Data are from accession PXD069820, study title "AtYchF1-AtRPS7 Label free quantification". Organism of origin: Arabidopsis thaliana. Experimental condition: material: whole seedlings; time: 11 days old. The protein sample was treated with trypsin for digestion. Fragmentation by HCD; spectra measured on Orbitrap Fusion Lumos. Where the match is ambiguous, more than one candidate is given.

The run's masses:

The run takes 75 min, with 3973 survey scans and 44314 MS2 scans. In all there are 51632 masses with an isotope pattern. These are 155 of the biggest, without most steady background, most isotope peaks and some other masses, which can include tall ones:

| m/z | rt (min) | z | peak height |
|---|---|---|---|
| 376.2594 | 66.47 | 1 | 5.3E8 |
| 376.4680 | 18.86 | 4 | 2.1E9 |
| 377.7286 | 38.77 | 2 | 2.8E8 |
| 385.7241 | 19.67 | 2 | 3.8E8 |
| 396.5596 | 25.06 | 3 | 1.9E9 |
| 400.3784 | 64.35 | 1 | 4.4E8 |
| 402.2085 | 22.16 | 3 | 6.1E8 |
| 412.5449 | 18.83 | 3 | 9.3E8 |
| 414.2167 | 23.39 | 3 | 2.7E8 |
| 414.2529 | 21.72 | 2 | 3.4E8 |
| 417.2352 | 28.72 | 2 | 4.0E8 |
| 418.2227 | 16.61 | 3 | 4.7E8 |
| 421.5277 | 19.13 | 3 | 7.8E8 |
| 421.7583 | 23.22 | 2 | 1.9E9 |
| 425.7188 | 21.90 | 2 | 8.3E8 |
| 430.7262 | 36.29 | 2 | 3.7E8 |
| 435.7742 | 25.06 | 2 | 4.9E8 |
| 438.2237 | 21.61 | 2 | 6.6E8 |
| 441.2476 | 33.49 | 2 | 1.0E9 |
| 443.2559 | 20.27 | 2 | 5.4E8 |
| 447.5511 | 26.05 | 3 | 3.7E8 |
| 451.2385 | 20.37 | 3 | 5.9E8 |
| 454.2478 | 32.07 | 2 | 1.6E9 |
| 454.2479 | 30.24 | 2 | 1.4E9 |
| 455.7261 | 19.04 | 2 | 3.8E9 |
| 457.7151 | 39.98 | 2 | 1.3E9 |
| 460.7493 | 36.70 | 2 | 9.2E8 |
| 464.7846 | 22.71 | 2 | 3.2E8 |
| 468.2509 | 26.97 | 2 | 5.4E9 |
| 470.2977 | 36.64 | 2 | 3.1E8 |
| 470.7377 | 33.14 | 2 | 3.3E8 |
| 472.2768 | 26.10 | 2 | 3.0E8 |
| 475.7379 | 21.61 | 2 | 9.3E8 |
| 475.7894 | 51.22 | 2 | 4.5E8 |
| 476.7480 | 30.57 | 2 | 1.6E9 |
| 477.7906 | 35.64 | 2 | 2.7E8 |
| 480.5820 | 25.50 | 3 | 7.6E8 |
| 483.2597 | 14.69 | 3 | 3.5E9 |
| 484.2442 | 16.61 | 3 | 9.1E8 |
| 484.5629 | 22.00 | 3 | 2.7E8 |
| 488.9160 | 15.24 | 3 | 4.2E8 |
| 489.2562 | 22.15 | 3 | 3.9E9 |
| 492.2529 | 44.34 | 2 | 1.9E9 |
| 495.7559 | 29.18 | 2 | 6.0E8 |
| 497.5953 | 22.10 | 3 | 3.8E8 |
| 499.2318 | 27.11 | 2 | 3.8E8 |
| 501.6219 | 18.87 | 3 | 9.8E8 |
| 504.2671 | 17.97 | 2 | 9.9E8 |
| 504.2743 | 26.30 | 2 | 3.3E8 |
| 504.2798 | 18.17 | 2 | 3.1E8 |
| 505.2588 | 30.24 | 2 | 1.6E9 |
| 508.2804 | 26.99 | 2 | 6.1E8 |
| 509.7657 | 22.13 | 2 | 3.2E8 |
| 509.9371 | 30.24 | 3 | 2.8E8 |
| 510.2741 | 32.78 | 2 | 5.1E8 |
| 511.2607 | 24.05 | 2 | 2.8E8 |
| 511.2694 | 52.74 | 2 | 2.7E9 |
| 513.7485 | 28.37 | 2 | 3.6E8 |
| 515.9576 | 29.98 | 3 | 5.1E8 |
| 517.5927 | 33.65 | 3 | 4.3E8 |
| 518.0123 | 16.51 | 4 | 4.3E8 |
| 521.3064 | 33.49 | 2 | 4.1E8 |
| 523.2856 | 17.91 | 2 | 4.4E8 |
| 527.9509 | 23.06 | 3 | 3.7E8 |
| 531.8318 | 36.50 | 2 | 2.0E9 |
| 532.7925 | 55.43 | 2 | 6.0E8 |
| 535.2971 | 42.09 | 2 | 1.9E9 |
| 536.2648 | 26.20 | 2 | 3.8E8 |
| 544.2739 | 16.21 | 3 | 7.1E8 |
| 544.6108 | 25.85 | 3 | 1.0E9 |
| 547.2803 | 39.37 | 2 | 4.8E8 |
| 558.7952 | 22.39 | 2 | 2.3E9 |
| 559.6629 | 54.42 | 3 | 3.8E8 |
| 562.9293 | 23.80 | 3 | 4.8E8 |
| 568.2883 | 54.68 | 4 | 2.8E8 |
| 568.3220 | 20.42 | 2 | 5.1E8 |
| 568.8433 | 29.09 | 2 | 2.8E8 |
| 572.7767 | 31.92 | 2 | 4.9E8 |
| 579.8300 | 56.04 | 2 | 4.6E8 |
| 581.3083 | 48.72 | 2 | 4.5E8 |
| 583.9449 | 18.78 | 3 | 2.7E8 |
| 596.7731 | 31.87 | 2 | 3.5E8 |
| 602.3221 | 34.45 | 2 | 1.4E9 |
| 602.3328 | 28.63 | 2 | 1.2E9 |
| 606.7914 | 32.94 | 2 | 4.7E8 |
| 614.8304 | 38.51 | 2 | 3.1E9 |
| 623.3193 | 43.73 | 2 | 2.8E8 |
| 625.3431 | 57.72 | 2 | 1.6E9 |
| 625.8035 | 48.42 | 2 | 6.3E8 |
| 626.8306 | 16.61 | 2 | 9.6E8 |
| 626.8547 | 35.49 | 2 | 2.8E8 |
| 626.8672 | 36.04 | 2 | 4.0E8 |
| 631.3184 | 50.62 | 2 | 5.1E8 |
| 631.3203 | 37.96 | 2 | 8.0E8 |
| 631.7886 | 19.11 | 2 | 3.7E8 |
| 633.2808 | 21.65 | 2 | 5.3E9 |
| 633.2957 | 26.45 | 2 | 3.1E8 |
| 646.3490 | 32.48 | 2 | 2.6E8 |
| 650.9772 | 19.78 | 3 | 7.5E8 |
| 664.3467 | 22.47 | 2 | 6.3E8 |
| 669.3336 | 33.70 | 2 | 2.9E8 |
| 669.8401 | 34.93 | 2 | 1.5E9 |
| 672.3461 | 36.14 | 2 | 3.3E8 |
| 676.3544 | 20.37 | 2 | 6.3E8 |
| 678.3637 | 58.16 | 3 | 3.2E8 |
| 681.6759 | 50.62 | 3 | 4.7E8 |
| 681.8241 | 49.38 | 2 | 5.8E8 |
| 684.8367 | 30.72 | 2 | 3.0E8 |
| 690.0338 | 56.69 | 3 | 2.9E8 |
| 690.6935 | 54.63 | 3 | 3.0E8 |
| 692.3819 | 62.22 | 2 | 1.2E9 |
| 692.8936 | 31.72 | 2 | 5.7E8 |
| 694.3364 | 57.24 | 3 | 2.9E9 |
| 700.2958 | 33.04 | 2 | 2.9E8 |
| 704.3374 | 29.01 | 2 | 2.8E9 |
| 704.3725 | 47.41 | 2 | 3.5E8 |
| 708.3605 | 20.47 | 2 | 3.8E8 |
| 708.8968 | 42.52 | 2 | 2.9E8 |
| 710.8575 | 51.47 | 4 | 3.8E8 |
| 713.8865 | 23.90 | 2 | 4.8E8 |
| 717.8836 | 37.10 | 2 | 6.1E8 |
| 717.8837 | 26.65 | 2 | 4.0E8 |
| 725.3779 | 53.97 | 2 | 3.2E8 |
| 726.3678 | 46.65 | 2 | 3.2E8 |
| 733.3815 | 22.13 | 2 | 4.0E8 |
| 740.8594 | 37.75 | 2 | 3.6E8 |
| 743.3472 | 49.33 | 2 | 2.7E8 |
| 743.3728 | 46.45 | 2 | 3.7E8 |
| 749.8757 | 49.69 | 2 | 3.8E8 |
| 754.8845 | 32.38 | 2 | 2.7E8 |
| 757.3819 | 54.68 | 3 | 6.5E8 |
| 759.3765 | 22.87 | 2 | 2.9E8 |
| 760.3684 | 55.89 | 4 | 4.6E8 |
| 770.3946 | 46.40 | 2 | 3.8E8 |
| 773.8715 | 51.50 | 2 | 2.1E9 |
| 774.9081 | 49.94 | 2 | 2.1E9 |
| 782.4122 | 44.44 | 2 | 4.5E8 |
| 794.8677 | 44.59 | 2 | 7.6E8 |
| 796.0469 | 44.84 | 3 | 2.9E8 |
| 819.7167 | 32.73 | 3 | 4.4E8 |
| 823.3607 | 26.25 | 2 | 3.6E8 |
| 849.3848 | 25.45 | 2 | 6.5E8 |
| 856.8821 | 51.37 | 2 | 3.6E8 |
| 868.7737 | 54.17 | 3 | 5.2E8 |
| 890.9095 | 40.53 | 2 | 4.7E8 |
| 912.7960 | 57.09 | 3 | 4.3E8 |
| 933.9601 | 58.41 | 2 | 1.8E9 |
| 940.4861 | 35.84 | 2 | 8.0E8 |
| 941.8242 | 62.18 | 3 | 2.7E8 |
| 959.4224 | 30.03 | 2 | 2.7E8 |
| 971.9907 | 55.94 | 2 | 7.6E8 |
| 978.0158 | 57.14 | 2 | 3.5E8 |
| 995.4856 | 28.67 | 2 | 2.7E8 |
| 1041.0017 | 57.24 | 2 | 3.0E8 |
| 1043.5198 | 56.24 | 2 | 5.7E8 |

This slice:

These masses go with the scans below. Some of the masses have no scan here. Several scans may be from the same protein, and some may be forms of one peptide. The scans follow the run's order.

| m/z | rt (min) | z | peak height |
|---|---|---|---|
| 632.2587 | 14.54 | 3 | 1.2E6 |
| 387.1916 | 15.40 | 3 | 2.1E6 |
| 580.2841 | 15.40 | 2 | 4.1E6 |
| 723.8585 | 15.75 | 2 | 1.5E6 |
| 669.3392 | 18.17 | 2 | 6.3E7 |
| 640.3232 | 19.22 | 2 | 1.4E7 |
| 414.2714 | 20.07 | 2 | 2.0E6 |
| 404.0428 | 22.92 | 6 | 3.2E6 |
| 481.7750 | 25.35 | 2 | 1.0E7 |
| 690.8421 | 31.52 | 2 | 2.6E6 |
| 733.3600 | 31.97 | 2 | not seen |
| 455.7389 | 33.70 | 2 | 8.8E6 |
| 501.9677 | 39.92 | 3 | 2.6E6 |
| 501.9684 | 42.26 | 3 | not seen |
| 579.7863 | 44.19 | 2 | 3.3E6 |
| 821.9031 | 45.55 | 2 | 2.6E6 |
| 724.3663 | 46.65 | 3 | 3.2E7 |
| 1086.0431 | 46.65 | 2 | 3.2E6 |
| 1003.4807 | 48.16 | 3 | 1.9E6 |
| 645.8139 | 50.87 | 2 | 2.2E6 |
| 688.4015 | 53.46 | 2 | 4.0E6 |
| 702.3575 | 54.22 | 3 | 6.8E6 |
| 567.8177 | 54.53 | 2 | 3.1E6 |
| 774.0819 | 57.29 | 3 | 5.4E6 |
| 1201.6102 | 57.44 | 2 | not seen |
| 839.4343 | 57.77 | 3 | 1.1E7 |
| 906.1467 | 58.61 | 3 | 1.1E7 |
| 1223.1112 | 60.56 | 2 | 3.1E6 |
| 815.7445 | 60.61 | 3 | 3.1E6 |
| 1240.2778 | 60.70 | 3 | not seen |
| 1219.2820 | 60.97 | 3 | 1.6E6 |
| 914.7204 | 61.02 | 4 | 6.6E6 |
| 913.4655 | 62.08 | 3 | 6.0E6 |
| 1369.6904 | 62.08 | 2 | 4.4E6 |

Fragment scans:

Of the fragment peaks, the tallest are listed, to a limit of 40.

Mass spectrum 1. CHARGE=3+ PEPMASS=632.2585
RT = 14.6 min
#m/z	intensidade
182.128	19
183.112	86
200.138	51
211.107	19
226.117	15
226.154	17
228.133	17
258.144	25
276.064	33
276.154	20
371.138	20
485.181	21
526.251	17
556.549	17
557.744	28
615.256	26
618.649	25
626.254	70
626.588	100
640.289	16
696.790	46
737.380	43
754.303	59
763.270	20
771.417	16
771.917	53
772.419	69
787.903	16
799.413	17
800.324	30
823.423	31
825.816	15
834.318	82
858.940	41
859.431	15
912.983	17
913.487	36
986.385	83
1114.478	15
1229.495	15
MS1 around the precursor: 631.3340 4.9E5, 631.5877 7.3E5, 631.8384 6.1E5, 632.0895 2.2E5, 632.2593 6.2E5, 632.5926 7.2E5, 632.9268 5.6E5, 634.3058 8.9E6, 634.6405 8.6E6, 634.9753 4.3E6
Potential peptides: {"QVC[Carbamidomethyl]DYDKGEC[Carbamidomethyl]NSYEK": 0.99}
Matched peaks:
626.588 prec-NH3(3+)
986.385 y8
834.318 y13(2+)
626.254 prec-H2O(3+)
754.303 y12(2+)
200.138 a2
696.790 y11(2+)
276.064 int(C[Carbamidomethyl]D)
800.324 y6
557.744 y9(2+)
615.256 y10(2+)
258.144 y2-H2O
485.181 b4-H2O
276.154 y2
371.138 b3-NH3
763.270 b6-H2O
211.107 b2-NH3
228.133 b2
526.251 y4
556.549 y13(3+)
640.289 y5
1114.478 y9
1229.495 y10

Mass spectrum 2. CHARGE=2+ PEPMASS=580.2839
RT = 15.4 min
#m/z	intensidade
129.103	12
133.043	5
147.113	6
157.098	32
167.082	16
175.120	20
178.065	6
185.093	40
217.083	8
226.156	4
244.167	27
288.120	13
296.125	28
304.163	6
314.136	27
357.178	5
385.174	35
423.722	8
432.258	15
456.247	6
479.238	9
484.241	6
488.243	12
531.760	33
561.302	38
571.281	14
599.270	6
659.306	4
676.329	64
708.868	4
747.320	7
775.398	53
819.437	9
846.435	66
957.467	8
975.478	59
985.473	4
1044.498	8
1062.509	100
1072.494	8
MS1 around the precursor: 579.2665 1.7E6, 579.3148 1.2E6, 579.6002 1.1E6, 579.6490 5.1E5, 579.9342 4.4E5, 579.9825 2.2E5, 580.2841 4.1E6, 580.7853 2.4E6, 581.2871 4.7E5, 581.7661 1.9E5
Potential peptides: {"PSEAVDEKER": 0.99}
Matched peaks:
1062.509 y9
846.435 y7
676.329 y5
975.478 y8
775.398 y6
185.093 b2
561.302 y4
385.174 b4
531.760 y9(2+)
157.098 a2
296.125 b3-H2O
314.136 b3
175.120 y1
167.082 b2-H2O
432.258 y3
571.281 prec-H2O(2+)
288.120 int(SEA)
488.243 y8(2+)
479.238 y8-H2O(2+)
957.467 y8-H2O
1044.498 y9-H2O
217.083 int(SE)
423.722 y7(2+)
484.241 b5
456.247 a5
599.270 b6
304.163 y2
357.178 a4
659.306 y5-NH3

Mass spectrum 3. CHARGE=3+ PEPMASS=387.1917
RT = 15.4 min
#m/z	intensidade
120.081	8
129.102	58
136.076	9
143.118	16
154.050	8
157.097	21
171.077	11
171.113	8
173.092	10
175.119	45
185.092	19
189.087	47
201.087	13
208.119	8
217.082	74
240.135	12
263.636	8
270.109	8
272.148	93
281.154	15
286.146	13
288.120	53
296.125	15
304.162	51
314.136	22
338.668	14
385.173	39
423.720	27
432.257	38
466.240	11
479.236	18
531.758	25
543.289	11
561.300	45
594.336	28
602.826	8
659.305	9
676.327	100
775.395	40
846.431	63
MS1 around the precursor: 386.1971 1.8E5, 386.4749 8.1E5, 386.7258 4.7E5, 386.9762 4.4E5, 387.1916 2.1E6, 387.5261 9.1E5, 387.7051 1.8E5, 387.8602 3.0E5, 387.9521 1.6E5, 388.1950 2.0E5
Same neutral mass as scan 2, at another charge and at about the same time. Shared peaks include scan 2's y2, y3, y4, y5, y6, y7, y7(2+) and y9(2+).
Potential peptides: {"PSEAVDEKER": 0.99}
Matched peaks:
676.327 y5
272.148 y4-H2O(2+)
217.082 int(SE)
846.431 y7
288.120 int(SEA)
304.162 y2
189.087 int(SE-CO)
561.300 y4
175.119 y1
775.395 y6
385.173 b4
432.257 y3
423.720 y7(2+)
531.758 y9(2+)
314.136 b3
157.097 a2
185.092 b2
479.236 y8-H2O(2+)
143.118 int(AV-CO)
296.125 b3-H2O
281.154 y4(2+)
338.668 y5(2+)
201.087 int(EA)
543.289 y4-H2O
173.092 int(EA-CO)
659.305 y5-NH3
208.119 y3-NH3(2+)
270.109 int(SEA-H2O)
171.113 int(AV)

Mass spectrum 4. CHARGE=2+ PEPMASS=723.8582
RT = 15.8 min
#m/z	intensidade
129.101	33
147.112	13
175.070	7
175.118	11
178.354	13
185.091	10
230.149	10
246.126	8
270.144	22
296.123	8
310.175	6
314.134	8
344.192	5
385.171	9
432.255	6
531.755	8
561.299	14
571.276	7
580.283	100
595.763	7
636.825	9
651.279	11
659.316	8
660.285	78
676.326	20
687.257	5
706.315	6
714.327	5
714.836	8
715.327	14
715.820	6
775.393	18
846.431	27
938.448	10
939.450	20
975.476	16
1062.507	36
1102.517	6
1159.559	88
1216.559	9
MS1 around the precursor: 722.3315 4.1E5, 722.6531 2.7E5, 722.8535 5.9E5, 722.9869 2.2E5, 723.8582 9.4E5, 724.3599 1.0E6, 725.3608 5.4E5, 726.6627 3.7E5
Relative to scan 3, the neutral mass is about 287.15 Da heavier. The peaks in common include that scan's y1, y3, y4, y5, y6, y7 and y9(2+).
Potential peptides: {"SSLPSEAVDEKER": 0.99}
Matched peaks:
580.283 y10(2+)
1159.559 y10
1062.507 y9
846.431 y7
270.144 b3-H2O
676.326 y5
775.393 y6
975.476 y8
561.299 y4
175.118 y1
185.091 int(PS)
636.825 y11(2+)
385.171 int(PSEA)
314.134 int(PSE)
531.755 y9(2+)
296.123 int(PSE-H2O)
175.070 b2
571.276 y10-H2O(2+)
432.255 y3

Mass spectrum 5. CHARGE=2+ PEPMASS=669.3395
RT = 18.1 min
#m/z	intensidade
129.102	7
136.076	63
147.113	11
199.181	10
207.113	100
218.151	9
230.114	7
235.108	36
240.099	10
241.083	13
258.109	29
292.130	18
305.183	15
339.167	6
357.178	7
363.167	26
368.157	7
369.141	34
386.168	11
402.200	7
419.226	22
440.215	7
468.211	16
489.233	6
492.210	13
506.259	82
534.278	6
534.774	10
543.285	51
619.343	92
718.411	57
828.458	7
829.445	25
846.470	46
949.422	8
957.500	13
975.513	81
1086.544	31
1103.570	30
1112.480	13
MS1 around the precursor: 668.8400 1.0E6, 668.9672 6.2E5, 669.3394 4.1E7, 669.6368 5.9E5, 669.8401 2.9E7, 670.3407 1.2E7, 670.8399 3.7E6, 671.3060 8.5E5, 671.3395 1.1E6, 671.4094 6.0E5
Potential peptides: {"AYQEQVLSNSAK": 0.99}
Matched peaks:
207.113 a2
619.343 y6
506.259 y5
975.513 y9
136.076 imm Y
718.411 y7
543.285 y10-H2O(2+)
846.470 y8
235.108 b2
1086.544 y10-NH3
1103.570 y10
258.109 int(QE)
363.167 b3
829.445 y8-NH3
419.226 y4
292.130 int(YQ)
305.183 y3
957.500 y9-H2O
492.210 b4
386.168 int(QEQ)
147.113 y1
240.099 int(QE-H2O)
218.151 y2
230.114 int(QE-CO)
402.200 y4-NH3
828.458 y8-H2O
357.178 int(EQV)
129.102 y1-H2O
368.157 int(QEQ-H2O)
489.233 y5-NH3
339.167 int(EQV-H2O)

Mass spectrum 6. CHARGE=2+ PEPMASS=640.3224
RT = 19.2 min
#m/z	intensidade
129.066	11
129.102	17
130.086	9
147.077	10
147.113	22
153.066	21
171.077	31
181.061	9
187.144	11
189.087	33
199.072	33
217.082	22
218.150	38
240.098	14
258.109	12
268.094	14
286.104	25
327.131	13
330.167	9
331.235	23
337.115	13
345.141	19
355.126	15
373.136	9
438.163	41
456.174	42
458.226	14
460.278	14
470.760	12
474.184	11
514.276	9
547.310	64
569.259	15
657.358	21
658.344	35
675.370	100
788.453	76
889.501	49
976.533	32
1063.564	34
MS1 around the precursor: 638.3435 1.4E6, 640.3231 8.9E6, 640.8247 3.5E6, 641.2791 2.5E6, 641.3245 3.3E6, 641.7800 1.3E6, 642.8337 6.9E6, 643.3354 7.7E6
Potential peptides: {"ESSSTIQSEIAK": 0.99}
Matched peaks:
675.370 y6
788.453 y7
547.310 y5
889.501 y8
218.150 y2
658.344 y6-NH3
1063.564 y10
189.087 a2
199.072 b2-H2O
976.533 y9
286.104 b3-H2O
331.235 y3
147.113 y1
217.082 b2
657.358 y6-H2O
345.141 int(QSE)
129.102 y1-H2O
460.278 y4
458.226 int(IQSE)
327.131 int(QSE-H2O)
474.184 b5-H2O
330.167 int(SEI)
130.086 y1-NH3
373.136 b4-H2O

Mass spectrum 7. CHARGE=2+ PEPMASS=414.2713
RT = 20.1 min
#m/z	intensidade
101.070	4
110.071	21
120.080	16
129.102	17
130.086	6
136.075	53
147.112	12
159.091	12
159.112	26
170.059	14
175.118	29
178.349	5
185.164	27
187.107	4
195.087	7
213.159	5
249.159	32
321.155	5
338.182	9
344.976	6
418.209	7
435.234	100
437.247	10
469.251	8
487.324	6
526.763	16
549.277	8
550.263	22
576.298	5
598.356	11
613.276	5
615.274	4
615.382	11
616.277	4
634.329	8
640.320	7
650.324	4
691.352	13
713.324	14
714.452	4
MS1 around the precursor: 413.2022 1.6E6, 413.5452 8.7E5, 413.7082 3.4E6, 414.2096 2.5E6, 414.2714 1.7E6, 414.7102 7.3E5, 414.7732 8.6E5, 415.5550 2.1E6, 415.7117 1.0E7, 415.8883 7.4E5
Potential peptides: {"IVQLQVK": 0.45, "LVQLLNK": 0.35}
Different peptides fit this precursor.
Matched peaks (top candidate):
185.164 a2
129.102 y1-H2O
147.112 y1
615.382 y5
598.356 y5-NH3
130.086 y1-NH3
487.324 y4
213.159 b2
714.452 y6
101.070 imm Q

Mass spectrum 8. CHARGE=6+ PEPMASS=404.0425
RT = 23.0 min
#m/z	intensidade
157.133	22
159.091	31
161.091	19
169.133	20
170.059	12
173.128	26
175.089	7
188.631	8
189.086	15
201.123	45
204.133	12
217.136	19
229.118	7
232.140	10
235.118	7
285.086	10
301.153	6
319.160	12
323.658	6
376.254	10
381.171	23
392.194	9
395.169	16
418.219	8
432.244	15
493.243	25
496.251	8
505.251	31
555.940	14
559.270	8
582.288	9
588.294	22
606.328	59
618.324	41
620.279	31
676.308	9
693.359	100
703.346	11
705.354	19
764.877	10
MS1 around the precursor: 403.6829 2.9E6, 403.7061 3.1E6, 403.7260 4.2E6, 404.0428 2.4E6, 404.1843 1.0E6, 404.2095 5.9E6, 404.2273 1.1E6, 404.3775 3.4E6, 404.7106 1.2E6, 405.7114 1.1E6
Potential peptides: {"IMALDLPHGGHLSHGYQTDTKK": 0.60}
Matched peaks:
588.294 y16(3+)
217.136 a2
555.940 y15(3+)
764.877 y14(2+)
376.254 y3
188.631 y3(2+)

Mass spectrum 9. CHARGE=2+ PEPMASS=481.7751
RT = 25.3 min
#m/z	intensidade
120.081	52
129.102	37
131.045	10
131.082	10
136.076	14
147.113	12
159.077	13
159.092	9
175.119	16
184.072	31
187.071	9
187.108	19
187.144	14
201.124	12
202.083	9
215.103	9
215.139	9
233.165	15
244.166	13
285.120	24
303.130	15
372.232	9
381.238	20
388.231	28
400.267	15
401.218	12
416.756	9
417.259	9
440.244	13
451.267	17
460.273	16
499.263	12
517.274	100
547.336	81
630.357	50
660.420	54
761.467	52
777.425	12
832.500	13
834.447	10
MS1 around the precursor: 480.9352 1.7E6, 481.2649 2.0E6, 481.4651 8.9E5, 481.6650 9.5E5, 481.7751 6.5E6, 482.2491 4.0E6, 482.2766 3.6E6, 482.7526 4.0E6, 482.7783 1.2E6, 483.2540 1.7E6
Potential peptides: {"[Carbamyl]-SATLFRPK": 0.90}
Matched peaks:
547.336 y4
660.420 y5
761.467 y6
120.081 imm F
129.102 y1-H2O
184.072 b2-H2O
285.120 b3-H2O
381.238 y6(2+)
303.130 b3
400.267 y3
187.144 int(TL-CO)
832.500 y7
244.166 y2
147.113 y1
131.045 b1
417.259 int(LFR)
416.756 y7(2+)
215.139 int(TL)
372.232 y6-H2O(2+)
202.083 b2

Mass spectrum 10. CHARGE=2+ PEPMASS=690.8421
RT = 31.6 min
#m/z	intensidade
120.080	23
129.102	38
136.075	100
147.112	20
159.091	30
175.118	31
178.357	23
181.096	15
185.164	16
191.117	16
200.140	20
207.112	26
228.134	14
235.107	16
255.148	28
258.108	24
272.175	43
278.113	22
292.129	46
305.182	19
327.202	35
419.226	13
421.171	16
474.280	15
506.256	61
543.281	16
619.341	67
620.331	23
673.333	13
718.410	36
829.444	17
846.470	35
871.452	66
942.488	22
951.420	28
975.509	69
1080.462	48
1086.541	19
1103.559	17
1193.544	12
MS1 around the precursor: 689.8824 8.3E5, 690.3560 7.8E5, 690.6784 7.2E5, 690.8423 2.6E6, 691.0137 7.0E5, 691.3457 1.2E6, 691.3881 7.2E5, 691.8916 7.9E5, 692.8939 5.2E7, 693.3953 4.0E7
Relative to scan 5, the neutral mass is about 43.01 Da heavier. Recurring here: that scan's y3, y4, y5, y6, y7, y8, y9 and y10. Shifted by that mass: that scan's b2 to 278.113.
Potential peptides: {"[Carbamyl]-AYQEQVLSNSAK": 0.65}
Matched peaks:
136.075 imm Y
975.509 y9
619.341 y6
506.256 y5
292.129 int(YQ)
129.102 y1-H2O
718.410 y7
846.470 y8
258.108 int(QE)
278.113 b2
147.112 y1
200.140 y2-H2O
1086.541 y10-NH3
305.182 y3
1103.559 y10
829.444 y8-NH3
421.171 int(YQE)
543.281 y10-H2O(2+)
228.134 int(QV)
419.226 y4

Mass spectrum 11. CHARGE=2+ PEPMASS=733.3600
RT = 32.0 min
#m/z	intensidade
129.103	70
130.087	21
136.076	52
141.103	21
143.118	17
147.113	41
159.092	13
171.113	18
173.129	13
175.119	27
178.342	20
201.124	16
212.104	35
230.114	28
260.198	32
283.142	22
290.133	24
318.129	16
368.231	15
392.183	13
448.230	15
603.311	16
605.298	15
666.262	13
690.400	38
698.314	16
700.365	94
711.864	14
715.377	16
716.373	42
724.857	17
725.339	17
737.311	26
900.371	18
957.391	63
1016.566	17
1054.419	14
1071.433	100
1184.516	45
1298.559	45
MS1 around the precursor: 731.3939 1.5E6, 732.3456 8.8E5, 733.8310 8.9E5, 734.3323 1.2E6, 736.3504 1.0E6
Potential peptides: {"[Carbamyl]-DYQDDKADVILK": 0.30, "MWANYVPPASNSK as its M+1 isotope": 0.30}
Different peptides fit this precursor.
Matched peaks (top candidate):
129.103 y1-H2O
136.076 imm Y
147.113 y1
260.198 y2
130.087 y1-NH3
724.857 prec-NH3(2+)
1016.566 y9

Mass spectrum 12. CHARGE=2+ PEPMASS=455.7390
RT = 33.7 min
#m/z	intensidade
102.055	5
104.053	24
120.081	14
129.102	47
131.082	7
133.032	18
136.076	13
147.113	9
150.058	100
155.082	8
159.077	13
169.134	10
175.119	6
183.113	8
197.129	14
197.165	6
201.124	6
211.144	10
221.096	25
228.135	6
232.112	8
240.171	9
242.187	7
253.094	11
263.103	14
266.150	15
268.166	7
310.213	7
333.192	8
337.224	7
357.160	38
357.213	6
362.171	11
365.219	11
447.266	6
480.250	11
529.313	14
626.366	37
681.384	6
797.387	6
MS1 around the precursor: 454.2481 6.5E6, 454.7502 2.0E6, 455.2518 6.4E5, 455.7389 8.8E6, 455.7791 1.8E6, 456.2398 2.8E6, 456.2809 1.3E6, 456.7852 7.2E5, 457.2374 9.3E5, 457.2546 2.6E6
Potential peptides: {"LKDFVSAM": 0.98}
Matched peaks:
150.058 y1
221.096 y2
104.053 imm M
120.081 imm F
362.171 int(DFV)
242.187 b2
357.213 b3
797.387 y7

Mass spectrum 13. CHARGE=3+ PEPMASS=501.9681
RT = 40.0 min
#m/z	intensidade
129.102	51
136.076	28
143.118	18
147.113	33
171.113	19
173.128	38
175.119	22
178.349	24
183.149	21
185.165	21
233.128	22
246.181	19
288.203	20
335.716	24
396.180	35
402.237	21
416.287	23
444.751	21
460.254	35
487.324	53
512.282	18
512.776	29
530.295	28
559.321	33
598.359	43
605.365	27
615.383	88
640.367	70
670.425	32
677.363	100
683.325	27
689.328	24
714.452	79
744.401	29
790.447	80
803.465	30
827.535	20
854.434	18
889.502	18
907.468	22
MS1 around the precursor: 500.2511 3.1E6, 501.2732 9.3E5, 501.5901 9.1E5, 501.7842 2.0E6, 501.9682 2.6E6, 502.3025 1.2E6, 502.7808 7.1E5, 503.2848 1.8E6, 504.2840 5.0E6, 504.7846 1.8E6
Potential peptides: {"KNVSTFLVQAGLVK": 0.99}
Matched peaks:
677.363 b6
615.383 y6
790.447 b7
714.452 y7
487.324 y5
129.102 y1-H2O
598.359 y6-NH3
147.113 y1
530.295 b5
416.287 y4
827.535 y8
171.113 int(GL)
246.181 y2
512.282 b5-H2O
143.118 int(GL-CO)

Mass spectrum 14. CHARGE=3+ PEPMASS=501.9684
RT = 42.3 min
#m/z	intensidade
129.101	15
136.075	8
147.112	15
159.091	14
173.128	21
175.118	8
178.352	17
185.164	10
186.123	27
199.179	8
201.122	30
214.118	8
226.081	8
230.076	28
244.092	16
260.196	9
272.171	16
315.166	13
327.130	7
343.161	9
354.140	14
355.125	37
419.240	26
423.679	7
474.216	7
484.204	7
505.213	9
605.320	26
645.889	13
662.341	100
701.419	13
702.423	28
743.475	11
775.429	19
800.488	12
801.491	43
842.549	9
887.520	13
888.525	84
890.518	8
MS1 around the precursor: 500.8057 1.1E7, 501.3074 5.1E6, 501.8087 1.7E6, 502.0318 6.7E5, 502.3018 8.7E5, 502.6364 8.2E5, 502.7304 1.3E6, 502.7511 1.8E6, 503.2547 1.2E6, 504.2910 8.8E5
Potential peptides: {"NVSTFLVQAGLVKK": 0.90}
Matched peaks:
662.341 b6
186.123 a2
129.101 y1-H2O
147.112 y1
645.889 y12(2+)
743.475 y7
842.549 y8
214.118 b2
Probable second peptide in the scan: GGDLGWFPR, charge 2, m/z 502.75; its peaks: y1 175.118, b3 230.076, y2 272.171, b4 343.161, y3 419.240, y4 605.320

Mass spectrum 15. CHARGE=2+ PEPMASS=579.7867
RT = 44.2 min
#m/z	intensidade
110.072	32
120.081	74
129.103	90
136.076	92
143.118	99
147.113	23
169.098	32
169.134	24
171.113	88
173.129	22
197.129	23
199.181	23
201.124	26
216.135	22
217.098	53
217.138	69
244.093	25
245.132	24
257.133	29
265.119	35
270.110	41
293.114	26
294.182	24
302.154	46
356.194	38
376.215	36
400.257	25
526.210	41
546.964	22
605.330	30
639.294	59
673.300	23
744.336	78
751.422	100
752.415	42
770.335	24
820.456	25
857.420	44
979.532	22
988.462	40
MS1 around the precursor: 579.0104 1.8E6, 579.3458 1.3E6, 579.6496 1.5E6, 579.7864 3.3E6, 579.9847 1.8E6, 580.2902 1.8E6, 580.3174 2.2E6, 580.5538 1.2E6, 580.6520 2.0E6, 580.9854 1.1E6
Potential peptides: {"AVMLADMAHIS": 0.99}
Matched peaks:
143.118 a2
171.113 b2
744.336 y7
302.154 b3
857.420 y8
988.462 y9
356.194 y3
110.072 imm H
201.124 y2-H2O
673.300 y6

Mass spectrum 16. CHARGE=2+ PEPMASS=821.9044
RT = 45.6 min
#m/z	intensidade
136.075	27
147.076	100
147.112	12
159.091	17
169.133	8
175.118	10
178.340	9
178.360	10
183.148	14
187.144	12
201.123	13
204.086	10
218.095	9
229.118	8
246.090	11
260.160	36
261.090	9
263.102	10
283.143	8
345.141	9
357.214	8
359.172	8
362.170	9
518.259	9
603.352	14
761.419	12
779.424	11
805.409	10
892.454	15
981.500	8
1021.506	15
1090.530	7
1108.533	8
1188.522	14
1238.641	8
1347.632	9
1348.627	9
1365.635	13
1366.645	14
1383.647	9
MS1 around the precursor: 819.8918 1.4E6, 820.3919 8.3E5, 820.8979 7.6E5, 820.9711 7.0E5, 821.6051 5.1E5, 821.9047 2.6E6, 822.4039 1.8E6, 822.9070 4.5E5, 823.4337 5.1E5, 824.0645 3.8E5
Potential peptides: {"LKDFVSAMESSSTIQ": 0.99}
Matched peaks:
147.076 y1
260.160 y2
1021.506 b9
892.454 b8
603.352 b5
1366.645 b13-H2O isotope
1365.635 b13-H2O
761.419 b7
263.102 int(DF)
362.170 int(DFV)
261.090 int(ME)
1383.647 b13
1108.533 b10
357.214 b3
1090.530 b10-H2O

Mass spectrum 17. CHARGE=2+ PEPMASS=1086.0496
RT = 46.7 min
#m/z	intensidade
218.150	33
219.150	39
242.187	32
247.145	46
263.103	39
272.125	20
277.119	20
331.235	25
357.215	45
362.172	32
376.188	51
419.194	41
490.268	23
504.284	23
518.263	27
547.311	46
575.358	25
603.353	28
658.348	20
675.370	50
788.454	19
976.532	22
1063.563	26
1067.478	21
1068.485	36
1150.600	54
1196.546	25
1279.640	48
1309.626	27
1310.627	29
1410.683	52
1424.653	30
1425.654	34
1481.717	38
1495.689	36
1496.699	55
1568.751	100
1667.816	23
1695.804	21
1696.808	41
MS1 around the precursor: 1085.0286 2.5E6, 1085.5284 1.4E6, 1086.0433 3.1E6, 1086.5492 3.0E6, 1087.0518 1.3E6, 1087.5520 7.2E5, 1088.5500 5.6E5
Compared with scan 16, the neutral mass is about 528.29 Da heavier. Recurring here: that scan's b3 and b5. Moved by the same mass: that scan's y1 to 675.370 (y6 here), y2 to 788.454 (y7 here).
Potential peptides: {"LKDFVSAMESSSTIQSEIAK": 0.99}
Matched peaks:
1568.751 y15
1150.600 y11
1410.683 y13
675.370 y6
1279.640 y12
247.145 int(FV)
547.311 y5
357.215 b3
219.150 int(FV-CO)
263.103 int(DF)
1481.717 y14
218.150 y2
362.172 int(DFV)
242.187 b2
603.353 b5
1063.563 y10
575.358 a5
331.235 y3
504.284 b4
490.268 int(KDFV)
1667.816 y16
976.532 y9
658.348 y6-NH3
788.454 y7

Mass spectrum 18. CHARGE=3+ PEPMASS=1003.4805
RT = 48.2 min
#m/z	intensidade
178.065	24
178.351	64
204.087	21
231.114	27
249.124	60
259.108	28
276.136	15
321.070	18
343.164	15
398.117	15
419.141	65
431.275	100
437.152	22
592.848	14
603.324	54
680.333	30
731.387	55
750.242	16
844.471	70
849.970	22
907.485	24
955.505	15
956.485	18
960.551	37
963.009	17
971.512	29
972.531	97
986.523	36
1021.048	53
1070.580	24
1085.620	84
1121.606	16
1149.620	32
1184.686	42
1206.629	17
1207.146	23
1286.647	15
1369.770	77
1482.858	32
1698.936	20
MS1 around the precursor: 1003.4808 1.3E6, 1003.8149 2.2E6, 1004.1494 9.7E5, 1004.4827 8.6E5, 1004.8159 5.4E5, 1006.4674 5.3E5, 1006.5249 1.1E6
Potential peptides: {"EFC[Carbamidomethyl]C[Carbamidomethyl]NGTVVQDSELGQVIQLQGDQRK": 0.99}
Matched peaks:
431.275 y3
972.531 y8
1085.620 y9
1369.770 y12
844.471 y7
419.141 b3-H2O
249.124 a2
731.387 y6
603.324 y5
1021.048 y18(2+)
1184.686 y10
1482.858 y13
1149.620 y21(2+)
971.512 y17(2+)
259.108 b2-H2O
1070.580 y19(2+)
907.485 y16(2+)
437.152 b3
849.970 y15(2+)
1698.936 y15
321.070 int(C[Carbamidomethyl]C[Carbamidomethyl])
963.009 y17-NH3(2+)
1206.629 y22(2+)
750.242 b6-H2O
1286.647 y23(2+)
343.164 int(VQD)
955.505 y8-NH3
592.848 y10(2+)

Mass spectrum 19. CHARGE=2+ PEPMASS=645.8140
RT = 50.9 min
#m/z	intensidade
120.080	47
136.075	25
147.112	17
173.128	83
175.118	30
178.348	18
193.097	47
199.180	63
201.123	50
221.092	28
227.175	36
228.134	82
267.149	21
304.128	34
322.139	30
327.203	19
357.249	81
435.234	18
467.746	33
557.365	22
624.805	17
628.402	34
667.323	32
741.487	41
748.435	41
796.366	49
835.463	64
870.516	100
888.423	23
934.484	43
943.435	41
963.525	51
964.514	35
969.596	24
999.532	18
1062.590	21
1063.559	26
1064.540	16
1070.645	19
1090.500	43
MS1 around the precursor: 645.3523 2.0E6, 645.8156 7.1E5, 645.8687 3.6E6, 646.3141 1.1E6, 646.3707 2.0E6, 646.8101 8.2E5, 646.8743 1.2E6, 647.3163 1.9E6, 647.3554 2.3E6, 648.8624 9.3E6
Potential peptides: {"SIFFETMPYR": 0.99}
Matched peaks:
173.128 a2
201.123 b2
796.366 y6
120.080 imm F
1090.500 y8
943.435 y7
667.323 y5
175.118 y1
136.075 imm Y
435.234 y3

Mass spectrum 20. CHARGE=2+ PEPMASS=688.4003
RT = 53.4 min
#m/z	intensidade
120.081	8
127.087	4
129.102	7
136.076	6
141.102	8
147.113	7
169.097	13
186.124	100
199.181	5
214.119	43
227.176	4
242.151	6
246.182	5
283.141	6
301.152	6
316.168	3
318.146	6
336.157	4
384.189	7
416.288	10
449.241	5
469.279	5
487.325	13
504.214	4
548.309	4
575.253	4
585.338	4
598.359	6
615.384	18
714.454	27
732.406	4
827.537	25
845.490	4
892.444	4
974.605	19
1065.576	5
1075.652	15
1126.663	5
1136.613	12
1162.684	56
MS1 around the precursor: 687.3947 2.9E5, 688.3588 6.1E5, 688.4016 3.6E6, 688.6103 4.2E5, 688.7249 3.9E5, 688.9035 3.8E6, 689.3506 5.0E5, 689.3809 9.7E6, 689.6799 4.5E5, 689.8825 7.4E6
Compared with scan 13, the neutral mass is about 128.10 Da lighter. Shared peaks include that scan's y1, y2, y4, y5, y6, y7 and y8.
Potential peptides: {"NVSTFLVQAGLVK": 0.99}
Matched peaks:
186.124 a2
1162.684 y11
214.119 b2
714.454 y7
827.537 y8
974.605 y9
615.384 y6
1075.652 y10
487.325 y5
416.288 y4
120.081 imm F
384.189 b4-H2O
129.102 y1-H2O
147.113 y1
283.141 b3-H2O
318.146 int(STF-H2O)
301.152 b3
598.359 y6-NH3
246.182 y2
449.241 int(STFL)
336.157 int(STF)
Probable second peptide in the scan: LQAGYLFPEIAR, charge 2, m/z 689.38; its peaks: b2 242.151, y5 585.338, y6 732.406, y7 845.490, y9 1065.576, y10 1136.613

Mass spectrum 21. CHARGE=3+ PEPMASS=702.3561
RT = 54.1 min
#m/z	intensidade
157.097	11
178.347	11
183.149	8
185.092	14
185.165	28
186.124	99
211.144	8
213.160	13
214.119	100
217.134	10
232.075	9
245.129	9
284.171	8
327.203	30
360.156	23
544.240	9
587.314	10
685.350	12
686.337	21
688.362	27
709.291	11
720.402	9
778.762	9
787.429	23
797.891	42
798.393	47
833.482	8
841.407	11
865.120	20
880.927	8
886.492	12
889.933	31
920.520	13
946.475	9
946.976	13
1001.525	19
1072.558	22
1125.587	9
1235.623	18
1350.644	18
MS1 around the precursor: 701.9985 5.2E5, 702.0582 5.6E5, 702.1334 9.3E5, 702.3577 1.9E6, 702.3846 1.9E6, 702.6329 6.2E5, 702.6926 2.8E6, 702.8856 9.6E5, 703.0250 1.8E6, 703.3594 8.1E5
Potential peptides: {"NVIPSPFDYADVVTTTTHK": 0.99}
Matched peaks:
214.119 b2
186.124 a2
798.393 y14(2+) isotope
797.891 y14(2+)
889.933 y16(2+)
327.203 b3
185.165 int(VI-CO)
688.362 y6
360.156 int(PFD)
787.429 y7
1072.558 y10
1001.525 y9
1350.644 y12
1235.623 y11
185.092 int(PS)
946.976 y17(2+) isotope
213.160 int(VI)
886.492 y8
841.407 y15(2+)
157.097 int(PS-CO)
217.134 int(PF-CO)
587.314 y5
544.240 int(PSPFD)
946.475 y17(2+)
245.129 int(PF)
880.927 y16-H2O(2+)
211.144 int(IP)
284.171 y2
183.149 int(IP-CO)

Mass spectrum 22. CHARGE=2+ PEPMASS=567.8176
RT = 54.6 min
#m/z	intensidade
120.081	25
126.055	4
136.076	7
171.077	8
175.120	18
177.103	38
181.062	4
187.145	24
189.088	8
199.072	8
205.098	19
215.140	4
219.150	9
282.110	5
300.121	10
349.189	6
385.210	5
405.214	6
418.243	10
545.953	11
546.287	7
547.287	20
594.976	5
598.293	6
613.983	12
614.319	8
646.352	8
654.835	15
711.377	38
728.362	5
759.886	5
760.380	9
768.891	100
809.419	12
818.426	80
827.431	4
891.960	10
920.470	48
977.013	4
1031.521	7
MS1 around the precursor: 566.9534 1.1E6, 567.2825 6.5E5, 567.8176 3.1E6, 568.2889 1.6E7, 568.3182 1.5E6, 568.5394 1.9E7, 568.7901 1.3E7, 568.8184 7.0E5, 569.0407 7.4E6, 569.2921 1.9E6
Potential peptides: not identified

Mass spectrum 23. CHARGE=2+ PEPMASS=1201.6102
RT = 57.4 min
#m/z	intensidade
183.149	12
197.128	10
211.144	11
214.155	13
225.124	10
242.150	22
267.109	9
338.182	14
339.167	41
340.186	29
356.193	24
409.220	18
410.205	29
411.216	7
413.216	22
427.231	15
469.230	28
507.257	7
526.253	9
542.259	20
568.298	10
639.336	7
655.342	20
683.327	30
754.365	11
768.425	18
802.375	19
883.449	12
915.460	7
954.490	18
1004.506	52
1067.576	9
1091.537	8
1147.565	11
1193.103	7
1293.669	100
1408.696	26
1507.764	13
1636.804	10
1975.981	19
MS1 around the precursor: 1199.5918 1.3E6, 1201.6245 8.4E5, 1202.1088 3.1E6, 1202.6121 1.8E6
Potential peptides: {"QLNAPLEEVDPEIADIIEHEK": 0.99}
Matched peaks:
1293.669 y11
339.167 b3-NH3
683.327 int(PLEEVD)
340.186 int(PLE)
410.205 b4-NH3
469.230 int(PLEE)
1408.696 y12
356.193 b3
242.150 b2
413.216 y3
655.342 y5
542.259 y4
1975.981 y17
768.425 y6
954.490 y8
409.220 b4-H2O
427.231 b4
338.182 b3-H2O
214.155 a2
1507.764 y13
183.149 int(PL-CO)
883.449 y7
211.144 int(PL)
1636.804 y14
568.298 int(PLEEV)
225.124 b2-NH3
267.109 int(EH)
526.253 int(PEIAD)
1067.576 y9
1091.537 b10-H2O
507.257 b5-NH3
1193.103 prec-NH3(2+)
639.336 int(PEIADI)

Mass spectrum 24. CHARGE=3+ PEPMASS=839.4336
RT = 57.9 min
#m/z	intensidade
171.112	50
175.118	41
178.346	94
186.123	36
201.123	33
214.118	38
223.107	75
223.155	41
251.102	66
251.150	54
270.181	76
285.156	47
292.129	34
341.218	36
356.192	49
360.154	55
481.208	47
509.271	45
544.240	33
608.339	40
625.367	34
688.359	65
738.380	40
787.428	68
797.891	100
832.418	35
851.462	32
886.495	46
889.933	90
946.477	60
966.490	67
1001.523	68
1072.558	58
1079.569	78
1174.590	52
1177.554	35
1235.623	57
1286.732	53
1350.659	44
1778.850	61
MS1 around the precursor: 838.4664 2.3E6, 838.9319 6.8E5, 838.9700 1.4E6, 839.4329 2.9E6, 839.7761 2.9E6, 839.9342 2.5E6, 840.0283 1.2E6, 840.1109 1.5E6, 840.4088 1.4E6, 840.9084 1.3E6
Against scan 21, the neutral mass is about 411.23 Da heavier. Shared peaks include that scan's y8, y9, y10, y11, y12, y14(2+), y16(2+) and y17(2+).
Potential peptides: {"GLVAANVIPSPFDYADVVTTTTHK": 0.90}
Matched peaks:
797.891 y14(2+)
889.933 y16(2+)
270.181 b3
1001.523 y9
787.428 y7
688.359 y6
1778.850 y16
946.477 y17(2+)
1072.558 y10
1235.623 y11
360.154 int(PFD)
171.112 b2
356.192 int(VAAN)
285.156 y5-H2O(2+)
886.495 y8
509.271 b6-NH3
1350.659 y12
608.339 b7-NH3
214.118 int(NV)
341.218 b4
186.123 int(NV-CO)
625.367 b7
201.123 int(VT)
544.240 int(PSPFD)

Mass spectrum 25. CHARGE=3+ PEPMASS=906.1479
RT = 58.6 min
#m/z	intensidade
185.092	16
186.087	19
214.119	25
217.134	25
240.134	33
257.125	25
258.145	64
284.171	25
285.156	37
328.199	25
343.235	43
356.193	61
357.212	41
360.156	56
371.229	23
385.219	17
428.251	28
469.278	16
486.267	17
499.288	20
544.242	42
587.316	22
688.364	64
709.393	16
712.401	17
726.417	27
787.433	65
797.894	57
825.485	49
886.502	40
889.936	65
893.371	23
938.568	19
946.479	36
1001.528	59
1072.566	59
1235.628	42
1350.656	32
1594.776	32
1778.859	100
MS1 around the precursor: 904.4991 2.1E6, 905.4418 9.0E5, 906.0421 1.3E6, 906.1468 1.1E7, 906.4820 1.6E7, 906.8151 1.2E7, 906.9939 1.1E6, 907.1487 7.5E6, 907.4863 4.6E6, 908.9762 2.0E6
Compared with scan 24, this peptide measures about 200.14 Da heavier. The peaks in common include scan 24's y9, y10, y11, y12, y14(2+), y16, y16(2+) and y17(2+).
Potential peptides: {"ISGLVAANVIPSPFDYADVVTTTTHK": 0.99}
Matched peaks:
1778.859 y16
889.936 y16(2+)
787.433 y7
258.145 b3
688.364 y6
356.193 int(VAAN)
1001.528 y9
1072.566 y10
797.894 y14(2+)
360.156 int(PFD)
825.485 b9
343.235 a4
1235.628 y11
544.242 int(PSPFD)
357.212 int(SGLV)
886.502 y8
285.156 y5-H2O(2+)
946.479 y17(2+)
240.134 b3-H2O
1594.776 y14
1350.656 y12
726.417 b8
284.171 y2
257.125 int(AAN)
214.119 int(NV)
371.229 b4
587.316 y5
938.568 b10
186.087 int(AN)
385.219 y3
486.267 y4
185.092 int(PS)
709.393 b8-NH3

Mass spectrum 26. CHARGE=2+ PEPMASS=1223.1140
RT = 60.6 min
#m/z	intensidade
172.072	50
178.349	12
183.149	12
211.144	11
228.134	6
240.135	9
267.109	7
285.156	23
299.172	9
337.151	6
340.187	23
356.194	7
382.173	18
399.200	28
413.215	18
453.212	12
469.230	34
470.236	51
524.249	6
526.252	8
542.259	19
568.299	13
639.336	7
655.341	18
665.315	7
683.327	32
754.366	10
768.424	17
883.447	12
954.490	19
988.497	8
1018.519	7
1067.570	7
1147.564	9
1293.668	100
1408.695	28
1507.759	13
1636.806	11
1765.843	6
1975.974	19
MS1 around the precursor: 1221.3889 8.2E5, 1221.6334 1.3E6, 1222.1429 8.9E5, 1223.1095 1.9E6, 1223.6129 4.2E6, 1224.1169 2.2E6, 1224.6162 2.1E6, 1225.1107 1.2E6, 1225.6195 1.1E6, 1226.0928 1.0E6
Compared with scan 23, this peptide measures about 43.01 Da heavier. Recurring here: scan 23's y7, y8, y9, y11, y12, y13, y14 and y17. Shifted by that mass: that scan's b2 to 285.156, b3 to 399.200, b4 to 470.236.
Potential peptides: {"[Carbamyl]-QLNAPLEEVDPEIADIIEHEK": 0.90}
Matched peaks:
1293.668 y11
470.236 b4
172.072 b1
469.230 int(PLEE)
683.327 int(PLEEVD)
1408.695 y12
399.200 b3
340.187 int(PLE)
285.156 b2
954.490 y8
542.259 y4
1975.974 y17
413.215 y3
382.173 b3-NH3
655.341 y5
768.424 y6
568.299 int(PLEEV)
1507.759 y13
183.149 int(PL-CO)
883.447 y7
453.212 b4-NH3
211.144 int(PL)
1636.806 y14
299.172 int(LNA)
988.497 y17(2+)
526.252 int(PEIAD)
1067.570 y9
267.109 int(EH)
639.336 int(PEIADI)
1765.843 y15
228.134 int(LN)
524.249 y4-H2O

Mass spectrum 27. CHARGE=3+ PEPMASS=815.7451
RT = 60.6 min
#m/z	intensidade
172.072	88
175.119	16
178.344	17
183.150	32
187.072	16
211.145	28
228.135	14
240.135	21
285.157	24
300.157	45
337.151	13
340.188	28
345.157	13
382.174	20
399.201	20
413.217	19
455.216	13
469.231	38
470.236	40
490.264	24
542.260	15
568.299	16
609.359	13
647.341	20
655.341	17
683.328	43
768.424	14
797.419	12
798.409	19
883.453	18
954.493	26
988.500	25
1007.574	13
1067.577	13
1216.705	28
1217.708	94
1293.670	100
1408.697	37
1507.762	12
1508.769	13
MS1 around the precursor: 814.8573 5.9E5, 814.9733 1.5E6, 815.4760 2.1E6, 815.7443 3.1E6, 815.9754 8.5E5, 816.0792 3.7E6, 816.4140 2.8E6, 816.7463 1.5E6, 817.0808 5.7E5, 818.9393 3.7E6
The same neutral mass as scan 26, in a different charge state and at about the same time. Shared peaks include that scan's y6, y7, y8, y9, y11, y12, y13 and y17(2+).
Potential peptides: {"[Carbamyl]-QLNAPLEEVDPEIADIIEHEK": 0.90}
Matched peaks:
1293.670 y11
172.072 b1
300.157 int(IAD)
683.328 int(PLEEVD)
470.236 b4
469.231 y8-NH3(2+)
1408.697 y12
183.150 int(PL-CO)
340.188 int(PLE)
211.145 int(PL)
954.493 y8
988.500 y17(2+)
285.157 b2
399.201 b3
647.341 y11(2+)
382.174 b3-NH3
413.217 y3
883.453 y7
655.341 y5
568.299 int(PLEEV)
187.072 int(AD)
542.260 y4
768.424 y6
228.135 int(LN)
455.216 int(DPEI)
1508.769 y13 isotope
1067.577 y9
1507.762 y13

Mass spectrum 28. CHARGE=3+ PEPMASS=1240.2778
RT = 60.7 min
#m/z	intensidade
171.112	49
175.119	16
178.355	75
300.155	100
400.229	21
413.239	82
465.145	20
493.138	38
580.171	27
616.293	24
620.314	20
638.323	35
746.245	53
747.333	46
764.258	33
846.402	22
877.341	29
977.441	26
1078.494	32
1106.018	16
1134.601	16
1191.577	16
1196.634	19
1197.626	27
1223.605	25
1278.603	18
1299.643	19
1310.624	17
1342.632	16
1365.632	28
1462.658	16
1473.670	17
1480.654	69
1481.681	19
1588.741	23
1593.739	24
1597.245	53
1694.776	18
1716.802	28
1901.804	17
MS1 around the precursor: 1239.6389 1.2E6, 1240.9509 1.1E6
Potential peptides: {"GLELIPSENFTSVSVMQAVGSVMTNKYSEGYPGAR": 0.90}
Matched peaks:
300.155 b3
413.239 b4
1597.245 y30(2+)
171.112 b2
1716.802 y16
1588.741 y30-NH3(2+)
400.229 y4
620.314 y6
1473.670 y13
1342.632 y12
175.119 y1

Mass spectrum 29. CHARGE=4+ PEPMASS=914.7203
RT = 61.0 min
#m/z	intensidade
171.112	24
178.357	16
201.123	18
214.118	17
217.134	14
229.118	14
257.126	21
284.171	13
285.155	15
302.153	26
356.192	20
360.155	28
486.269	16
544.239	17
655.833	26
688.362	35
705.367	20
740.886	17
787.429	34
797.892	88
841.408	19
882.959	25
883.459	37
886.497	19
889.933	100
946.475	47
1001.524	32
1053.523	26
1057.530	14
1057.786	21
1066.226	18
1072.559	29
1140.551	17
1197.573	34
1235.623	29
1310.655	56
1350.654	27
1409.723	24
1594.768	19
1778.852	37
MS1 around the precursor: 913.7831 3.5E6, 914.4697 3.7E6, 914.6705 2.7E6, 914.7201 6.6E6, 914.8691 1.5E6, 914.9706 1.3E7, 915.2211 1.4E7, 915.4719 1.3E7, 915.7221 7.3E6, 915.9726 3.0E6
Compared with scan 25, the neutral mass is about 939.43 Da heavier. Shared peaks include scan 25's y10, y11, y12, y14, y14(2+), y16, y16(2+) and y17(2+). Moved by the same mass: that scan's b3 to 1197.573 (b12 here), b4 to 1310.655 (b13 here).
Potential peptides: {"AVMLADMAHISGLVAANVIPSPFDYADVVTTTTHK": 0.99}
Matched peaks:
889.933 y16(2+)
797.892 y14(2+)
1310.655 b13
946.475 y17(2+)
883.459 b18(2+) isotope
1778.852 y16
688.362 y6
1197.573 b12
787.429 y7
1001.524 y9
1072.559 y10
1235.623 y11
360.155 int(PFD)
1350.654 y12
655.833 b13(2+)
1053.523 b10
302.153 b3
882.959 b18(2+)
1409.723 b14
171.112 b2
257.126 int(AAN)
705.367 b14(2+)
356.192 int(VAAN)
1594.768 y14
841.408 y15(2+)
886.497 y8
201.123 int(IS)
544.239 int(PSPFD)
1140.551 b11
740.886 b15(2+)
214.118 int(NV)
486.269 b5
285.155 y5-H2O(2+)
1057.530 y30(3+)
284.171 y2

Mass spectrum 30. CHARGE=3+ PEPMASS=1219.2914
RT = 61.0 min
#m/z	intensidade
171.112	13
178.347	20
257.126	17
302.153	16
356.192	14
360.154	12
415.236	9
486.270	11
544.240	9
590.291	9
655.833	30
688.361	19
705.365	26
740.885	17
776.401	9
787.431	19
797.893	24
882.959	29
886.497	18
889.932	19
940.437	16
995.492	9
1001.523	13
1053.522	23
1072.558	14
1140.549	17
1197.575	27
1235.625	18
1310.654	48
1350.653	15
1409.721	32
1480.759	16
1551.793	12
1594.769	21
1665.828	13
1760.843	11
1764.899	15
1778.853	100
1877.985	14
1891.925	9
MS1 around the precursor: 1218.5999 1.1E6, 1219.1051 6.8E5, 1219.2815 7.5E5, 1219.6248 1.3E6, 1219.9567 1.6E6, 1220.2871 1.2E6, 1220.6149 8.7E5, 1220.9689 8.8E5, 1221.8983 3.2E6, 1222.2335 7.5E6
Same neutral mass as scan 29, at another charge and at about the same time. The peaks in common include that scan's y9, y10, y11, y12, y14, y14(2+), y16 and y16(2+).
Potential peptides: {"AVMLADMAHISGLVAANVIPSPFDYADVVTTTTHK": 0.99}
Matched peaks:
1778.853 y16
1310.654 b13
1409.721 b14
655.833 b13(2+)
882.959 b18(2+)
1197.575 b12
705.365 b14(2+)
797.893 y14(2+)
1053.522 b10
1594.769 y14
688.361 y6
889.932 y16(2+)
787.431 y7
1235.625 y11
886.497 y8
257.126 int(AAN)
740.885 b15(2+)
1140.549 b11
940.437 b9
302.153 b3
1480.759 b15
1350.653 y12
1764.899 b18
1072.558 y10
356.192 int(VAAN)
1877.985 b19
1001.523 y9
171.112 b2
1665.828 b17
360.154 int(PFD)
1551.793 b16
486.270 b5
1760.843 y16-H2O
776.401 b16(2+)
590.291 b12-H2O(2+)
1891.925 y17
415.236 b4
544.240 int(PSPFD)

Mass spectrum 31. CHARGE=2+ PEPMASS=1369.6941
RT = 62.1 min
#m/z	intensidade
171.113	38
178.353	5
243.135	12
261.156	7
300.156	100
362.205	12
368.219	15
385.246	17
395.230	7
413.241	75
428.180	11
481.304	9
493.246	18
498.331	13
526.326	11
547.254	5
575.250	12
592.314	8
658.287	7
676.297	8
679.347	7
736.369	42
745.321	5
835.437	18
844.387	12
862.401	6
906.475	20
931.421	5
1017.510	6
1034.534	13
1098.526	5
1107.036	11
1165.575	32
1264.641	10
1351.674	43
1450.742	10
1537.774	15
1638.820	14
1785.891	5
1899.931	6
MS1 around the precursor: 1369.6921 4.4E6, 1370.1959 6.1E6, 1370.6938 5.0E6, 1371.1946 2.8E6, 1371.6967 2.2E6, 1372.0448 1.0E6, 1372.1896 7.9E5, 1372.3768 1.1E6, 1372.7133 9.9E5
Relative to scan 28, the neutral mass is about 980.44 Da lighter. The peaks in common include that scan's b2, b3 and b4. Shifted by that mass, divided by the ion's charge: that scan's y16 to 736.369 (y7 here), y30(2+) to 1107.036 (y21(2+) here).
Potential peptides: {"GLELIPSENFTSVSVMQAVGSVMTNK": 0.99}
Matched peaks:
300.156 b3
413.241 b4
1351.674 y13
736.369 y7
171.113 b2
1165.575 y11
906.475 y9
835.437 y8
493.246 y4
385.246 a4
1537.774 y15
1638.820 y16
498.331 a5
1034.534 y10
243.135 int(LE)
575.250 int(PSENF)
362.205 y3
428.180 int(PSEN)
526.326 b5
1107.036 y21(2+)
1450.742 y14
1264.641 y12
592.314 y5
676.297 int(PSENFT)
679.347 y6
395.230 b4-H2O
261.156 y2
1017.510 y10-NH3
1899.931 y18
1785.891 y17
1098.526 y21-NH3(2+)

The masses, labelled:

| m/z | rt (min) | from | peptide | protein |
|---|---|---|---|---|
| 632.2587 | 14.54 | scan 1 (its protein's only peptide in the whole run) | QVC[Carbamidomethyl]DYDKGEC[Carbamidomethyl]NSYEK | At4g22230 (rests on one peptide) |
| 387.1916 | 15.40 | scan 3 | PSEAVDEKER | SHM1 |
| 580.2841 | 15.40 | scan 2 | PSEAVDEKER | SHM1 |
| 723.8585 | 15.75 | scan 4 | SSLPSEAVDEKER | SHM1 |
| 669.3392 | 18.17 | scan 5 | AYQEQVLSNSAK | SHM1 |
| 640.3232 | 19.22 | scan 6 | ESSSTIQSEIAK | SHM1 |
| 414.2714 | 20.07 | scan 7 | IVQLQVK (only a guess) | - |
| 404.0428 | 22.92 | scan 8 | IMALDLPHGGHLSHGYQTDTKK (uncertain) | SHM1 (or a close relative), if the peptide is right |
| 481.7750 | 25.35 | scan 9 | [Carbamyl]-SATLFRPK | SHM1 |
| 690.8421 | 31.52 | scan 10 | [Carbamyl]-AYQEQVLSNSAK (uncertain) | SHM1, if the peptide is right |
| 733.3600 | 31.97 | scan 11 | [Carbamyl]-DYQDDKADVILK (only a guess) | MXH1.2, if the peptide is right |
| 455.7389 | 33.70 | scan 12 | LKDFVSAM | SHM1 |
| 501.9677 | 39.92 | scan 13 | KNVSTFLVQAGLVK | At4g27130 (or a close relative) |
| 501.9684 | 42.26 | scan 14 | NVSTFLVQAGLVKK | At4g27130 (or a close relative) |
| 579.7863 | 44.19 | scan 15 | AVMLADMAHIS | SHM1 (or a close relative) |
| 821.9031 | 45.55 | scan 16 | LKDFVSAMESSSTIQ | SHM1 |
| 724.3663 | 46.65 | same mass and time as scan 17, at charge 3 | LKDFVSAMESSSTIQSEIAK | SHM1 |
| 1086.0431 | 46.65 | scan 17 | LKDFVSAMESSSTIQSEIAK | SHM1 |
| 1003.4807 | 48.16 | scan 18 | EFC[Carbamidomethyl]C[Carbamidomethyl]NGTVVQDSELGQVIQLQGDQRK | At4g27130 (or a close relative) |
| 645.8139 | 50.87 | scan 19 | SIFFETMPYR | SHM1 (or a close relative) |
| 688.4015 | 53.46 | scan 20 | NVSTFLVQAGLVK | At4g27130 (or a close relative) |
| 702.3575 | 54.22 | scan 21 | NVIPSPFDYADVVTTTTHK | SHM1 |
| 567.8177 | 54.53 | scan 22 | unassigned | - |
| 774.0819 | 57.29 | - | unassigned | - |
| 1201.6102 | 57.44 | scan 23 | QLNAPLEEVDPEIADIIEHEK | SHM1 |
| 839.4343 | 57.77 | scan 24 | GLVAANVIPSPFDYADVVTTTTHK | SHM1 |
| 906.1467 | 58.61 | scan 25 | ISGLVAANVIPSPFDYADVVTTTTHK | SHM1 |
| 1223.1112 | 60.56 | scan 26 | [Carbamyl]-QLNAPLEEVDPEIADIIEHEK | SHM1 |
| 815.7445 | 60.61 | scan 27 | [Carbamyl]-QLNAPLEEVDPEIADIIEHEK | SHM1 |
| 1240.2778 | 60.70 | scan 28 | GLELIPSENFTSVSVMQAVGSVMTNKYSEGYPGAR | SHM1 |
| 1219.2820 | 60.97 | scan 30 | AVMLADMAHISGLVAANVIPSPFDYADVVTTTTHK | SHM1 |
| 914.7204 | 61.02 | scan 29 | AVMLADMAHISGLVAANVIPSPFDYADVVTTTTHK | SHM1 |
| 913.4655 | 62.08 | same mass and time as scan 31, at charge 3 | GLELIPSENFTSVSVMQAVGSVMTNK | SHM1 |
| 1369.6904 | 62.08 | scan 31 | GLELIPSENFTSVSVMQAVGSVMTNK | SHM1 |

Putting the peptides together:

- Scans 2, 3, 4, 5, 6, 9, 12, 15, 16, 17, 19, 21, 23, 24, 25, 26, 27, 28, 29, 30 and 31: 17 peptides of Serine hydroxymethyltransferase 1, mitochondrial (SHM1, Q9SZJ5). These scans cover residues 30-42, 50-70, 76-110, 193-202, 218-225, 252-286, 354-365 and 472-491 of its 517 residues. 2 of the peptides could also come from a close relative. Scans 8 and 10 may belong here too.
- Scans 13, 14, 18 and 20: 4 peptides of Protein translation factor SUI1 homolog 1 (At4g27130, P41568). These scans cover residues 66-105 of its 113 residues. Each could also come from a close relative.